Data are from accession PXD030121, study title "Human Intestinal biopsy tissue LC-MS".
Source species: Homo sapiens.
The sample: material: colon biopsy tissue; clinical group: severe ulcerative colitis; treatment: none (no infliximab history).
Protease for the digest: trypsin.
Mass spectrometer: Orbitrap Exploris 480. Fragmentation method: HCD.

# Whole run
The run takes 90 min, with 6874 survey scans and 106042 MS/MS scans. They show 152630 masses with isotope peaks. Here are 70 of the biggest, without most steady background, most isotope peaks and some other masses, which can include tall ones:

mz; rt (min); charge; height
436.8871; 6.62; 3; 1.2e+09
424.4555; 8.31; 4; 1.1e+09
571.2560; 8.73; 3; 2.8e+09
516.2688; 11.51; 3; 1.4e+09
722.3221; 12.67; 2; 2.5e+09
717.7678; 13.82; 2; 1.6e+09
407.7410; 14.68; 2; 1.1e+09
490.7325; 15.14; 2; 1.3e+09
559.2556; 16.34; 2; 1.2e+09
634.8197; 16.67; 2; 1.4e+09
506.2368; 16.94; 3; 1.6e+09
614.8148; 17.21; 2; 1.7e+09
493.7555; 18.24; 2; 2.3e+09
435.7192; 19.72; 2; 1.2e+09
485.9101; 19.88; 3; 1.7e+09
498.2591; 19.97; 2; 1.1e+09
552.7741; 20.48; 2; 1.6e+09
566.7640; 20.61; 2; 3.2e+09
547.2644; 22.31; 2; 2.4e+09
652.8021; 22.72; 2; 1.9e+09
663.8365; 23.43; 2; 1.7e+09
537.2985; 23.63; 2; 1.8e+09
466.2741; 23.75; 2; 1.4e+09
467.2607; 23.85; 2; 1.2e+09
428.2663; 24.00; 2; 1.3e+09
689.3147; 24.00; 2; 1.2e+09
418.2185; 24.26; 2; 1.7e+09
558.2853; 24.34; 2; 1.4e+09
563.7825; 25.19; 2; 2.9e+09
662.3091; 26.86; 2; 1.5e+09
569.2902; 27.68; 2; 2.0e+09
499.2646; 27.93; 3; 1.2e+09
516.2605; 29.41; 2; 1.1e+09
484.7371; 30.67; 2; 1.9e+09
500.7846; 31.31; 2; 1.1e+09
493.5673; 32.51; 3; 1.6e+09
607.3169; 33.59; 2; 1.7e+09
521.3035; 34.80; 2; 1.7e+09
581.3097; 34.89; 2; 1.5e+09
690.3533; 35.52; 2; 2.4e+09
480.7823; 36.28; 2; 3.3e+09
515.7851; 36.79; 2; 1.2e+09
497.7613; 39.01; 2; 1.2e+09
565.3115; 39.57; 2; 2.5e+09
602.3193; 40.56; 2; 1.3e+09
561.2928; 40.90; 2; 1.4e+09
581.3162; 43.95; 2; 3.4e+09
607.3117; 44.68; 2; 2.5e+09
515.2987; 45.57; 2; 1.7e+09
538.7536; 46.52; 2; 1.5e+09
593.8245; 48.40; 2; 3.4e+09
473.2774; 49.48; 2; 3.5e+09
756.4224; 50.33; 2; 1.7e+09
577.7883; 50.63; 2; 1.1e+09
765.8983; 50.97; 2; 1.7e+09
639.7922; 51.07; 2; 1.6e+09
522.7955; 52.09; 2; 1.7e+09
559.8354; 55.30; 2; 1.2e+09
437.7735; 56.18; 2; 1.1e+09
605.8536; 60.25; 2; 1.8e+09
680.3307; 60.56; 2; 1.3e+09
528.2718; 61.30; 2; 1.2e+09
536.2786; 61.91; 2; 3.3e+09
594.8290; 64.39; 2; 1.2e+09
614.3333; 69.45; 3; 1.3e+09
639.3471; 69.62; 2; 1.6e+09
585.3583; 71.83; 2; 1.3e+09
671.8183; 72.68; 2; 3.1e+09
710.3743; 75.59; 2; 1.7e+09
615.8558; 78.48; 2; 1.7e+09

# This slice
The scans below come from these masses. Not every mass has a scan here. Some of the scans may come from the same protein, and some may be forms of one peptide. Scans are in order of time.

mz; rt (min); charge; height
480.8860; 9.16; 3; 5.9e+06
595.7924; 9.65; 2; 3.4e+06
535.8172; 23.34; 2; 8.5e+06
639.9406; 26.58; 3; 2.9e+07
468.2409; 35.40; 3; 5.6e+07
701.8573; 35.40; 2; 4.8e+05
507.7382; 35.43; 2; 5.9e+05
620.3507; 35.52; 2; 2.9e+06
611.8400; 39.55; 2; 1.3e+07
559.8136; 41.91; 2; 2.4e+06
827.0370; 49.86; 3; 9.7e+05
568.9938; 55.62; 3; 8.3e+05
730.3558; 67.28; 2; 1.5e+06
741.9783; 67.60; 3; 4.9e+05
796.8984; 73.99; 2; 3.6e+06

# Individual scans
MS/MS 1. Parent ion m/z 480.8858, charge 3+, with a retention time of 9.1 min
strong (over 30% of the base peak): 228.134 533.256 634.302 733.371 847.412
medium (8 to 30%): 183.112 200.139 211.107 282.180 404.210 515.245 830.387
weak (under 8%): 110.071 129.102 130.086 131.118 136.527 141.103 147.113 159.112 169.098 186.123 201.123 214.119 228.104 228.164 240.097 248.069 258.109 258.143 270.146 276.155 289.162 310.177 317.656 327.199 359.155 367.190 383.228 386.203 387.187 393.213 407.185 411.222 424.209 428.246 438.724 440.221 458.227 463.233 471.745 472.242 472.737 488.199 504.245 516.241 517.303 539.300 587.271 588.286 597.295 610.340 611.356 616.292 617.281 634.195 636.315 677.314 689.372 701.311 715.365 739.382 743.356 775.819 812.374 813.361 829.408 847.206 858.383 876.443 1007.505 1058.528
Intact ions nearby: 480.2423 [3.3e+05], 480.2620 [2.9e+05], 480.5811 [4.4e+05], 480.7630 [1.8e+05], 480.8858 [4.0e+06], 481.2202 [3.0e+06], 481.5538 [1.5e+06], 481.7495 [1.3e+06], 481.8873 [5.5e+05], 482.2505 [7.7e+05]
Hits:
  SC(cam)SVMHEALHNR (very likely, 85%)
Annotation: 110.071 -> imm(H), 248.069 -> b2+, 289.162 -> y2+, 438.724 -> y7++, 504.245 -> y8++, 539.300 -> y4+, 588.286 -> y10-H2O++, 597.295 -> y10++, 610.340 -> y5+, 677.314 -> y11++, 739.382 -> y6+, 876.443 -> y7+

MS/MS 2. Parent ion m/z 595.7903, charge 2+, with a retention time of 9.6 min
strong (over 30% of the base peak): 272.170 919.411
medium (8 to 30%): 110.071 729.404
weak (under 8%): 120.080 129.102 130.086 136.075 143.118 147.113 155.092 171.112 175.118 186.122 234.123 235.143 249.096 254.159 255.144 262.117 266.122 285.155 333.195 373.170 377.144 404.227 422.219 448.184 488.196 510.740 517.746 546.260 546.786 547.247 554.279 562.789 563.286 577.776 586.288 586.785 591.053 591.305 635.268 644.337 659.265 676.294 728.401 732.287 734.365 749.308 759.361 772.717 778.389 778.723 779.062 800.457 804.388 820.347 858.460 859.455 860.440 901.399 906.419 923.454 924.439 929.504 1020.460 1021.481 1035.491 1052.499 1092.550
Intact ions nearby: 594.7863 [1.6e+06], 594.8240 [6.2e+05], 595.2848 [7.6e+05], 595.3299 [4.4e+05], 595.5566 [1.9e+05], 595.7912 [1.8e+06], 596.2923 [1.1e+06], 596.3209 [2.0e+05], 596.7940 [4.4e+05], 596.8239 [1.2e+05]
Hits:
  VANFDEKDPR (near certain, 99%)
Annotation: 120.080 -> imm(F), 143.118 -> a2+, 171.112 -> b2+, 175.118 -> y1+, 234.123 -> internal-NF-CO, 254.159 -> y2-H2O+, 255.144 -> y2-NH3+, 262.117 -> internal-NF, 272.170 -> y2+, 285.155 -> b3+, 373.170 -> internal-DEK, 377.144 -> internal-NFD, 448.184 -> internal-ANFD, 488.196 -> internal-DEKD, 510.740 -> y8++, 546.260 -> y9++, 547.247 -> b5+, 586.785 -> precursor-H2O++, 644.337 -> y5+, 659.265 -> b6-NH3+, 676.294 -> b6+, 759.361 -> y6+, 804.388 -> b7+, 901.399 -> b8-H2O+, 906.419 -> y7+, 919.411 -> b8+, 1020.460 -> y8+

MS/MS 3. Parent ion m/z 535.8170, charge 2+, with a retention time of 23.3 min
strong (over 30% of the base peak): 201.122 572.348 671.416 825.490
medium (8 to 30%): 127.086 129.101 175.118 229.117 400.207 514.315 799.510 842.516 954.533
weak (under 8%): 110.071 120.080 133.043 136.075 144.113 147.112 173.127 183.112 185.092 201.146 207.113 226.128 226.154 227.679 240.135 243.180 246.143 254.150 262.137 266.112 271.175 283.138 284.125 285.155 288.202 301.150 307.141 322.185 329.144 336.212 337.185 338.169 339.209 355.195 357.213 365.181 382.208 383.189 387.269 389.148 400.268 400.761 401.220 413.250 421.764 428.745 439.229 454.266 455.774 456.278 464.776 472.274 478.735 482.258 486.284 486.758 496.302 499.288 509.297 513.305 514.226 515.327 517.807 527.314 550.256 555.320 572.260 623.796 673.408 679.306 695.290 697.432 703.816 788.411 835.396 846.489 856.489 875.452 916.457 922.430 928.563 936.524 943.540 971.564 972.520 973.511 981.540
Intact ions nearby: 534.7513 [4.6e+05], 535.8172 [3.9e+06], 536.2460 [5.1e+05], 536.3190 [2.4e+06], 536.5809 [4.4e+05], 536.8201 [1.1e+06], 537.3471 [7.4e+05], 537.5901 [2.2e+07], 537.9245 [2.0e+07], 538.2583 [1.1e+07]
Hits:
  VEK(carb)VGQVIR (very likely, 90%)
Annotation: 175.118 -> y1+, 201.122 -> a2+, 229.117 -> b2+, 271.175 -> y2-NH3+, 283.138 -> internal-EK(carb)-H2O, 285.155 -> internal-VGQ, 288.202 -> y2+, 301.150 -> internal-EK(carb), 336.212 -> y6++, 382.208 -> b3-H2O+, 383.189 -> b3-NH3+, 387.269 -> y3+, 413.250 -> y7-NH3++, 421.764 -> y7++, 482.258 -> b4-NH3+, 486.284 -> y8++, 499.288 -> b4+, 515.327 -> y4+, 555.320 -> y5-NH3+, 572.348 -> y5+, 671.416 -> y6+, 825.490 -> y7-NH3+, 842.516 -> y7+, 954.533 -> y8-NH3+, 971.564 -> y8+

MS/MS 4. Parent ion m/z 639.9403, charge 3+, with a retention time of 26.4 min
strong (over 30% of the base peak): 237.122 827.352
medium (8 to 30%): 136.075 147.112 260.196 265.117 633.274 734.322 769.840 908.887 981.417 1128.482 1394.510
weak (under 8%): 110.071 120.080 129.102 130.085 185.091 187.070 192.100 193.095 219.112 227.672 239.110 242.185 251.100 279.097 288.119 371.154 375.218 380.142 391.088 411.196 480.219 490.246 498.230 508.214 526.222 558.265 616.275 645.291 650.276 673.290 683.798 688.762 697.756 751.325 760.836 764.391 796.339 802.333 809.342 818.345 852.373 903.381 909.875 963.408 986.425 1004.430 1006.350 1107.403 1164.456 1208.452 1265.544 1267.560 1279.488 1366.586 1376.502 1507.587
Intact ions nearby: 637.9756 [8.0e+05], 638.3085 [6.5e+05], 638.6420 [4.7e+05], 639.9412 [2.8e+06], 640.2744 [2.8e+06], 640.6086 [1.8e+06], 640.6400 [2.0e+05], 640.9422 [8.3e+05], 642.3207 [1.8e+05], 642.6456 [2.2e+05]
Hits:
  TYDATTHFETTC(cam)DDIK (near certain, 99%)
Annotation: 110.071 -> imm(H), 120.080 -> imm(F), 129.102 -> y1-H2O+, 130.085 -> y1-NH3+, 136.075 -> imm(Y), 147.112 -> y1+, 187.070 -> internal-DA, 237.122 -> a2+, 239.110 -> internal-TH, 242.185 -> y2-H2O+, 251.100 -> internal-YD-CO, 260.196 -> y2+, 265.117 -> b2+, 279.097 -> internal-YD, 288.119 -> internal-DAT, 375.218 -> y3+, 380.142 -> b3+, 391.088 -> internal-C(cam)DD, 411.196 -> internal-ATTH, 490.246 -> y4+, 633.274 -> y10++, 650.276 -> y5+, 683.798 -> y11++, 734.322 -> y12++, 751.325 -> y6+, 760.836 -> y13-H2O++, 769.840 -> y13++, 818.345 -> y14-H2O++, 827.352 -> y14++, 852.373 -> y7+, 908.887 -> y15++, 963.408 -> y8-H2O+, 981.417 -> y8+, 1128.482 -> y9+, 1265.544 -> y10+, 1366.586 -> y11+

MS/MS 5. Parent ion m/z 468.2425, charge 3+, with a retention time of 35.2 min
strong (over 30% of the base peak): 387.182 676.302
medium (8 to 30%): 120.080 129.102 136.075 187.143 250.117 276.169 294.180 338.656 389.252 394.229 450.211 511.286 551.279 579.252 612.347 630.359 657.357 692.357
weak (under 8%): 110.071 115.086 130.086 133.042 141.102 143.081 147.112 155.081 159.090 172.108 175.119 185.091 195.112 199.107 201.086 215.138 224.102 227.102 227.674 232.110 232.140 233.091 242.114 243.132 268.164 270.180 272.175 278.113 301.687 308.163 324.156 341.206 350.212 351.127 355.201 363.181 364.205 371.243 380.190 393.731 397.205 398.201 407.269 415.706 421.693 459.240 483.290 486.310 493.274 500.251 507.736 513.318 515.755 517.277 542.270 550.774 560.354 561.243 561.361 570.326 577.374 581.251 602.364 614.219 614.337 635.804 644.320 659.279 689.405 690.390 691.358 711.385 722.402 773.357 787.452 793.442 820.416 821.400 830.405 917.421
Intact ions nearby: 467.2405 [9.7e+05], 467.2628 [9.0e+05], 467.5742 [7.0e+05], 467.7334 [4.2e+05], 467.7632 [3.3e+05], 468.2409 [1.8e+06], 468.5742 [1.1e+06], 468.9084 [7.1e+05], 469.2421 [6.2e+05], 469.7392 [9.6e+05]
Hits:
  FKIPGSPPESMGR (near certain, 99%)
Annotation: 120.080 -> imm(F), 155.081 -> internal-PG, 175.119 -> y1+, 185.091 -> internal-SP, 195.112 -> internal-PP, 199.107 -> internal-PE-CO, 224.102 -> internal-PGS-H2O, 227.102 -> internal-PE, 232.140 -> y2+, 242.114 -> internal-PGS, 268.164 -> internal-IPG, 276.169 -> b2+, 324.156 -> internal-PPE, 338.656 -> y6++, 355.201 -> b7-H2O++, 363.181 -> y3+, 364.205 -> b7++, 371.243 -> b3-H2O+, 387.182 -> y7++, 389.252 -> b3+, 421.693 -> y8-H2O++, 450.211 -> y4+, 486.310 -> b4+, 507.736 -> y10++, 561.243 -> y5-H2O+, 579.252 -> y5+, 602.364 -> a6+, 612.347 -> b6-H2O+, 630.359 -> b6+, 659.279 -> y6-NH3+, 676.302 -> y6+, 773.357 -> y7+, 917.421 -> y9+

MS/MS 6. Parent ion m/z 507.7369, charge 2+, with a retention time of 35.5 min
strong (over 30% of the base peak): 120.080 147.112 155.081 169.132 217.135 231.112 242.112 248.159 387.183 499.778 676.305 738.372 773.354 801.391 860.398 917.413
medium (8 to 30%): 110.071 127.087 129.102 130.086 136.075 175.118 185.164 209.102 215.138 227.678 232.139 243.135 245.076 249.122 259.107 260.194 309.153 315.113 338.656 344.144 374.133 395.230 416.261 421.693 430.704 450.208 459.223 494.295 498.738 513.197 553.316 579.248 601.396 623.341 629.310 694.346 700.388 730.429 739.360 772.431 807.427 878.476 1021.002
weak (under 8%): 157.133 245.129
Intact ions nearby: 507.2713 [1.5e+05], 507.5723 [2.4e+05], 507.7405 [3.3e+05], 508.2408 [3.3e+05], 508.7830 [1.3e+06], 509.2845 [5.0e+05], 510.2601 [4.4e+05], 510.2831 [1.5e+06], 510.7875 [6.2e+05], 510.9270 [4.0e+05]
Against scan 5, this peptide measures about 388.25 Da lighter. Shared peaks include scan 5's y2+, y4+, y5+, y6+, y6++, y7+, y7++ and y9+. Moved by the same mass: scan 5's b6+ to 242.112 (b3+ here).
Hits:
  PGSPPESMGR (near certain, 99%)
Annotation: 127.087 -> a2+, 155.081 -> b2+, 175.118 -> y1+, 232.139 -> y2+, 242.112 -> b3+, 338.656 -> y6++, 387.183 -> y7++, 421.693 -> y8-H2O++, 430.704 -> y8++, 450.208 -> y4+, 498.738 -> precursor-H2O++, 579.248 -> y5+, 676.305 -> y6+, 773.354 -> y7+, 860.398 -> y8+, 917.413 -> y9+

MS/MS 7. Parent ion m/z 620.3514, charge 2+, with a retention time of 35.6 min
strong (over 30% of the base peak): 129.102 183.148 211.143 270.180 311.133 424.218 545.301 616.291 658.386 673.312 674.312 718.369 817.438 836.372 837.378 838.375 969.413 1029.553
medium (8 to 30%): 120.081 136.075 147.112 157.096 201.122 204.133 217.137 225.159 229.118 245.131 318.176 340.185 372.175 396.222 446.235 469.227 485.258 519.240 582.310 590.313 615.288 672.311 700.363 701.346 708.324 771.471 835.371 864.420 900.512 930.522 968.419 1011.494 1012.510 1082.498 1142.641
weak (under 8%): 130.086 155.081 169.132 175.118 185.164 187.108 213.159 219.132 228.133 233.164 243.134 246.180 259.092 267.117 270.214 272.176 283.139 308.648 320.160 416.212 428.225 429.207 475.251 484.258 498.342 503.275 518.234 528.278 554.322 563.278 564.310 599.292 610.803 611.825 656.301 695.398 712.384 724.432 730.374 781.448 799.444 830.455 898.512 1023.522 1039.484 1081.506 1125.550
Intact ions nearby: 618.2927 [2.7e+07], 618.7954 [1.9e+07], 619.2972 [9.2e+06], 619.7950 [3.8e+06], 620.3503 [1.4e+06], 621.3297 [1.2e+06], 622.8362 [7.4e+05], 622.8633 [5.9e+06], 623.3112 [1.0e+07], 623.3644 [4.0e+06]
Hits:
  PIEEIIVQNGK (near certain, 99%)
Annotation: 129.102 -> y1-H2O+, 130.086 -> y1-NH3+, 147.112 -> y1+, 183.148 -> a2+, 187.108 -> y2-NH3+, 204.133 -> y2+, 211.143 -> b2+, 318.176 -> y3+, 340.185 -> b3+, 372.175 -> internal-IEE, 428.225 -> y4-H2O+, 429.207 -> y4-NH3+, 446.235 -> y4+, 469.227 -> b4+, 485.258 -> internal-IEEI, 528.278 -> y5-NH3+, 545.301 -> y5+, 582.310 -> b5+, 658.386 -> y6+, 695.398 -> b6+, 771.471 -> y7+, 900.512 -> y8+, 1029.553 -> y9+, 1142.641 -> y10+

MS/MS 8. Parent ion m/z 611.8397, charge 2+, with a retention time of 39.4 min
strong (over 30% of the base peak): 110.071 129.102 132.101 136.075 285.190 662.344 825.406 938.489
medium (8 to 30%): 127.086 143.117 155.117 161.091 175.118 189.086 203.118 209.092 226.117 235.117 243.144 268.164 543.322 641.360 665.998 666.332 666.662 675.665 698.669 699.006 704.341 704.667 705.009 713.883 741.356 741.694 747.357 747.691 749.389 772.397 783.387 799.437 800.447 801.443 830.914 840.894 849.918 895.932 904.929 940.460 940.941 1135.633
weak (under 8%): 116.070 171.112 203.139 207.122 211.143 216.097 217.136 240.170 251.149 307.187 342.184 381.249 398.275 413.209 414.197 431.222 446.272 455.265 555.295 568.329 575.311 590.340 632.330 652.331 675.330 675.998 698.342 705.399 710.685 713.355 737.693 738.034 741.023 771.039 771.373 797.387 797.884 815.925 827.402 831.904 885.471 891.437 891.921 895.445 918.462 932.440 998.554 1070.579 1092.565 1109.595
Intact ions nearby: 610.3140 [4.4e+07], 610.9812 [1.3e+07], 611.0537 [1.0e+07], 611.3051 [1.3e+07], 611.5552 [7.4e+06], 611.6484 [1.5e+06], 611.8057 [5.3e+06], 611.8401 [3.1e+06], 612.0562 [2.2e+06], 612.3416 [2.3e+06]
Hits:
  IK(carb)LYSESLAR (very likely, 90%)
Annotation: 136.075 -> imm(Y), 175.118 -> y1+, 268.164 -> b2-NH3+, 285.190 -> b2+, 381.249 -> b3-NH3+, 398.275 -> b3+, 413.209 -> y7++, 446.272 -> y4+, 543.322 -> b4-H2O+, 555.295 -> y9++, 575.311 -> y5+, 662.344 -> y6+, 825.406 -> y7+, 938.489 -> y8+, 1092.565 -> y9-NH3+, 1109.595 -> y9+

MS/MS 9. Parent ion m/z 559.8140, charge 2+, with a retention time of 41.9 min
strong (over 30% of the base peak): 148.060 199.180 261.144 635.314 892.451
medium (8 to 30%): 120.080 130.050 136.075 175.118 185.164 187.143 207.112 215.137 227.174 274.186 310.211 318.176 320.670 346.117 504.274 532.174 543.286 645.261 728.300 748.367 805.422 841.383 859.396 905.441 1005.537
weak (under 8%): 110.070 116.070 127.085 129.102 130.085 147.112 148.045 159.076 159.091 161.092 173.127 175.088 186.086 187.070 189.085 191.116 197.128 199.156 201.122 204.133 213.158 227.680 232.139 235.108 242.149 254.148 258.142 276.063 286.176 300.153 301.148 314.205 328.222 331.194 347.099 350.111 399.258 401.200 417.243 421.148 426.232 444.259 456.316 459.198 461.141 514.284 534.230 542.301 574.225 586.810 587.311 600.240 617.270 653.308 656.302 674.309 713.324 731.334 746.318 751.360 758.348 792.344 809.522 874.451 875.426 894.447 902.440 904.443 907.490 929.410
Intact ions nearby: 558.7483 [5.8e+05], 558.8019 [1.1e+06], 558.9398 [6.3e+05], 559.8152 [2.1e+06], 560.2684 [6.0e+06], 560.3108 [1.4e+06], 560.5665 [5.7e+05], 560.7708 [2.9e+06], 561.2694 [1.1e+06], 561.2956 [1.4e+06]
Hits:
  ILSGIMSVNGK (near certain, 99%)
Annotation: 129.102 -> y1-H2O+, 130.085 -> y1-NH3+, 147.112 -> y1+, 199.180 -> a2+, 204.133 -> y2+, 227.174 -> b2+, 258.142 -> internal-LSG, 301.148 -> y3-NH3+, 314.205 -> b3+, 318.176 -> y3+, 417.243 -> y4+, 504.274 -> y5+, 635.314 -> y6+, 805.422 -> y8+, 874.451 -> y9-H2O+, 875.426 -> y9-NH3+, 892.451 -> y9+, 1005.537 -> y10+

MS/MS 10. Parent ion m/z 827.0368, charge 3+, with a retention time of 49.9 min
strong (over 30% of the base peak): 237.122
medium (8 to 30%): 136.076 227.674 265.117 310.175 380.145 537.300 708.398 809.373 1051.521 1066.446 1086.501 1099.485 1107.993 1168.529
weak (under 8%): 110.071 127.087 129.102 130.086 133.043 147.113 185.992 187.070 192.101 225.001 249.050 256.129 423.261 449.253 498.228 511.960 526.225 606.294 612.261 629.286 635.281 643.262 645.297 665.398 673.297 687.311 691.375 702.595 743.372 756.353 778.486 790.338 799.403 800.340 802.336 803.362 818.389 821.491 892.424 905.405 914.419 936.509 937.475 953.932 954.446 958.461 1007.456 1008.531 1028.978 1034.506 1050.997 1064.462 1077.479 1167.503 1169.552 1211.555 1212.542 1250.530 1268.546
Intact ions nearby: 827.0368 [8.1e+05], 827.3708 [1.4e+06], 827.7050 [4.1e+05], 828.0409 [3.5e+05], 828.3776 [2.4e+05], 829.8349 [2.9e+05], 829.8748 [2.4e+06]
Against scan 4, this peptide measures about 561.29 Da heavier. Shared peaks include that scan's b2+, b3+ and y1+. Moved by the same mass, divided by the ion's charge: that scan's y2+ to 821.491 (y6+ here), y3+ to 936.509 (y7+ here), y4+ to 1051.521 (y8+ here), y5+ to 1211.555 (y9+ here), y14++ to 1107.993 (y18++ here).
Hits:
  TYDATTHFETTC(cam)DDIK(carb)NIYK (very likely, 90%)
Annotation: 110.071 -> imm(H), 129.102 -> y1-H2O+, 130.086 -> y1-NH3+, 133.043 -> imm(C(cam)), 136.076 -> imm(Y), 147.113 -> y1+, 187.070 -> internal-DA, 237.122 -> a2+, 265.117 -> b2+, 310.175 -> y2+, 380.145 -> b3+, 423.261 -> y3+, 537.300 -> y4+, 606.294 -> y9++, 691.375 -> y5-NH3+, 708.398 -> y5+, 790.338 -> b7+, 821.491 -> y6+, 905.405 -> y14-NH3++, 936.509 -> y7+, 1034.506 -> y8-NH3+, 1051.521 -> y8+, 1066.446 -> b9+, 1099.485 -> y18-NH3++, 1107.993 -> y18++, 1167.503 -> b10+, 1211.555 -> y9+, 1250.530 -> b11-H2O+, 1268.546 -> b11+

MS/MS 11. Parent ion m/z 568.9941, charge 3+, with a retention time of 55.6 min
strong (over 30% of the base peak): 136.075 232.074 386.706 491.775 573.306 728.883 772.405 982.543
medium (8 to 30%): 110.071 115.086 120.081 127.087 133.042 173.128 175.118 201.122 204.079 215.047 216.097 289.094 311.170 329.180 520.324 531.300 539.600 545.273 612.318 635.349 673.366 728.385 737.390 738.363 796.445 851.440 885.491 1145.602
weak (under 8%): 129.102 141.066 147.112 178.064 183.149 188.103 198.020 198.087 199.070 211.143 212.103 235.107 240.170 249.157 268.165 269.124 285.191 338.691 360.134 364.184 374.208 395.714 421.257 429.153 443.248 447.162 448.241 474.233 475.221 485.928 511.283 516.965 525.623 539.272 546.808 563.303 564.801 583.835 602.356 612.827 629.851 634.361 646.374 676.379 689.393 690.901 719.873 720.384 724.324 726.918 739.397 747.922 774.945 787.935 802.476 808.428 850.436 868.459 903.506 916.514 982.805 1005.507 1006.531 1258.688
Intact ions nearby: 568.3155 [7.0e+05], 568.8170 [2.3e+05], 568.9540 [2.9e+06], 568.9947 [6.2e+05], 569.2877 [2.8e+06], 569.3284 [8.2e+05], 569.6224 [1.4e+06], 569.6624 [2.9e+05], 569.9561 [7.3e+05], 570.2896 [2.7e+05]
Hits:
  LPNLTHLNLSGNK(carb)LK (toss-up, 40%)
Annotation: 110.071 -> imm(H), 129.102 -> y1-H2O+, 147.112 -> y1+, 183.149 -> a2+, 211.143 -> b2+, 338.691 -> b6++, 443.248 -> b8-H2O++, 531.300 -> y14+++, 583.835 -> y10++, 602.356 -> y5+, 634.361 -> y11++, 676.379 -> b6+, 689.393 -> y6+, 690.901 -> y12++, 739.397 -> y13-NH3++, 747.922 -> y13++, 787.935 -> y14-NH3++, 796.445 -> y14++, 802.476 -> y7+, 885.491 -> b8-H2O+, 903.506 -> b8+, 916.514 -> y8+

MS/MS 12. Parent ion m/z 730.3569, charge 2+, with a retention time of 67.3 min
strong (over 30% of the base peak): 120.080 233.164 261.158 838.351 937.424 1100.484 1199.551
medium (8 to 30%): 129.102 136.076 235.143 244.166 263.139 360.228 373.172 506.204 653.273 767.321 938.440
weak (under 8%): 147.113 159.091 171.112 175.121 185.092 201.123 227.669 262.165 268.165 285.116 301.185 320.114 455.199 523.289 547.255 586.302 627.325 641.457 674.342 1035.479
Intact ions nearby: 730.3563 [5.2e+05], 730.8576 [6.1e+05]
Hits:
  FLVYVANFDEKD (near certain, 99%)
Annotation: 120.080 -> imm(F), 136.076 -> imm(Y), 171.112 -> internal-VA, 233.164 -> a2+, 235.143 -> internal-VY-CO, 261.158 -> b2+, 263.139 -> internal-VY, 360.228 -> b3+, 373.172 -> y3-H2O+, 506.204 -> y4+, 523.289 -> b4+, 653.273 -> y5+, 767.321 -> y6+, 838.351 -> y7+, 937.424 -> y8+, 1100.484 -> y9+, 1199.551 -> y10+

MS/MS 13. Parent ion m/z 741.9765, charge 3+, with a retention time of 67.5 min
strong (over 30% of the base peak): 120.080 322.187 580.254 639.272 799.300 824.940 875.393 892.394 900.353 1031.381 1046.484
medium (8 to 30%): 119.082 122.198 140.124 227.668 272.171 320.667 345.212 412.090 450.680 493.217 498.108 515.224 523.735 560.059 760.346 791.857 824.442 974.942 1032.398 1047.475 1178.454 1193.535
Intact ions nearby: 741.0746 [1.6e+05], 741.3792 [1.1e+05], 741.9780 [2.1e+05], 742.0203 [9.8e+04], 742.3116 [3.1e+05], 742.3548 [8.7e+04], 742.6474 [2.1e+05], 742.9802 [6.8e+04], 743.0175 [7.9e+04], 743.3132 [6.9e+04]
Hits:
  C(pyrocam)IVHSPTNPGFMTC(cam)SDDFR (likely, 70%)
Annotation: 120.080 -> imm(F), 322.187 -> y2+, 450.680 -> y7++, 493.217 -> b4+, 515.224 -> b10-NH3++, 523.735 -> b10++, 580.254 -> b5+, 639.272 -> y5+, 760.346 -> b7-H2O+, 799.300 -> y6+, 892.394 -> b8+, 900.353 -> y7+, 1031.381 -> y8+, 1046.484 -> b10+, 1178.454 -> y9+, 1193.535 -> b11+

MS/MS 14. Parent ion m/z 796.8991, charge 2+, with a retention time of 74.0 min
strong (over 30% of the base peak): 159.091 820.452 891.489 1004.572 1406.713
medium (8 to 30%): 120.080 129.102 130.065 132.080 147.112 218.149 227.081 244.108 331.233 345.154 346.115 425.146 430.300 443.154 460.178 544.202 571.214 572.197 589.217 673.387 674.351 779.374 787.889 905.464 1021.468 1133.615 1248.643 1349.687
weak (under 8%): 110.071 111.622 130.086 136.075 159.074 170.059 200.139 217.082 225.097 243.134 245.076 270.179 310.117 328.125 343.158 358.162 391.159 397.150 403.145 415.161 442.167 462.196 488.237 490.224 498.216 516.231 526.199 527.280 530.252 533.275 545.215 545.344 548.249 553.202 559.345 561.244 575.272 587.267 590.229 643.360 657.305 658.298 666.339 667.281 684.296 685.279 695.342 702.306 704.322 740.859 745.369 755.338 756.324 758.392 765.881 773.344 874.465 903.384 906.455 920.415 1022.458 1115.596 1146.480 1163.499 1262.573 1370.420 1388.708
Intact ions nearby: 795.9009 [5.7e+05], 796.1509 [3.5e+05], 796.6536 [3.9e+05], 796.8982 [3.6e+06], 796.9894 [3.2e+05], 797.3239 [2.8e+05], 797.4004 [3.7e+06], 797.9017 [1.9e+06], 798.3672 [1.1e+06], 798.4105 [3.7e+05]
Hits:
  WGTDELAFNEVLAK (near certain, 99%)
Annotation: 120.080 -> imm(F), 129.102 -> y1-H2O+, 130.086 -> y1-NH3+, 147.112 -> y1+, 159.074 -> internal-GT, 159.091 -> imm(W), 200.139 -> y2-H2O+, 217.082 -> internal-TD, 218.149 -> y2+, 243.134 -> internal-EL, 244.108 -> b2+, 245.076 -> internal-DE, 331.233 -> y3+, 343.158 -> internal-NEV, 345.154 -> b3+, 358.162 -> internal-DEL, 391.159 -> internal-FNE, 403.145 -> internal-GTDE, 430.300 -> y4+, 442.167 -> b4-H2O+, 460.178 -> b4+, 462.196 -> internal-AFNE, 490.224 -> internal-FNEV, 559.345 -> y5+, 571.214 -> b5-H2O+, 589.217 -> b5+, 666.339 -> y12-H2O++, 673.387 -> y6+, 684.296 -> b6-H2O+, 695.342 -> y13-NH3++, 702.306 -> b6+, 755.338 -> b7-H2O+, 773.344 -> b7+, 787.889 -> precursor-H2O++, 820.452 -> y7+, 874.465 -> y8-NH3+, 891.489 -> y8+, 920.415 -> b8+, 1004.572 -> y9+, 1115.596 -> y10-H2O+, 1133.615 -> y10+, 1146.480 -> b10-NH3+, 1163.499 -> b10+, 1248.643 -> y11+, 1262.573 -> b11+, 1349.687 -> y12+, 1388.708 -> y13-H2O+, 1406.713 -> y13+

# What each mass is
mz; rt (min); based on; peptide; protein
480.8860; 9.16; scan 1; SC(cam)SVMHEALHNR; IGHG3
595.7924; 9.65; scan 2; VANFDEKDPR; GDI2
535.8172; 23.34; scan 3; VEK(carb)VGQVIR; GDI2
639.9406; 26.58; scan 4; TYDATTHFETTC(cam)DDIK; GDI2
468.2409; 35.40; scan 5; FKIPGSPPESMGR; GDI2
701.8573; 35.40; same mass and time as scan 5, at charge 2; FKIPGSPPESMGR; GDI2
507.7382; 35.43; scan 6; PGSPPESMGR; GDI2
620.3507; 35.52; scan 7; PIEEIIVQNGK; GDI2
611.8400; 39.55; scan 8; IK(carb)LYSESLAR; GDI2 (or a close relative)
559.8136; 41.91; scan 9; ILSGIMSVNGK; GDI2 (or a close relative)
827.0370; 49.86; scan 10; TYDATTHFETTC(cam)DDIK(carb)NIYK; GDI2
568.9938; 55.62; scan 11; LPNLTHLNLSGNK(carb)LK (only a guess); ANP32B, if the peptide is right
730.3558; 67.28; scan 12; FLVYVANFDEKD; GDI2
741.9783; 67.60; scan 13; C(pyrocam)IVHSPTNPGFMTC(cam)SDDFR (uncertain); CSTF1, if the peptide is right
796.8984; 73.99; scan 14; WGTDELAFNEVLAK; ANXA13

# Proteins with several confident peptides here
- Scans 2, 3, 4, 5, 6, 7, 8, 9, 10 and 12: 10 peptides of Rab GDP dissociation inhibitor beta (GDI2, P50395). These scans cover residues 18-28, 56-68, 143-156, 209-218, 254-264, 291-299 and 403-422 of its 445 residues. 2 of the peptides could also come from a close relative.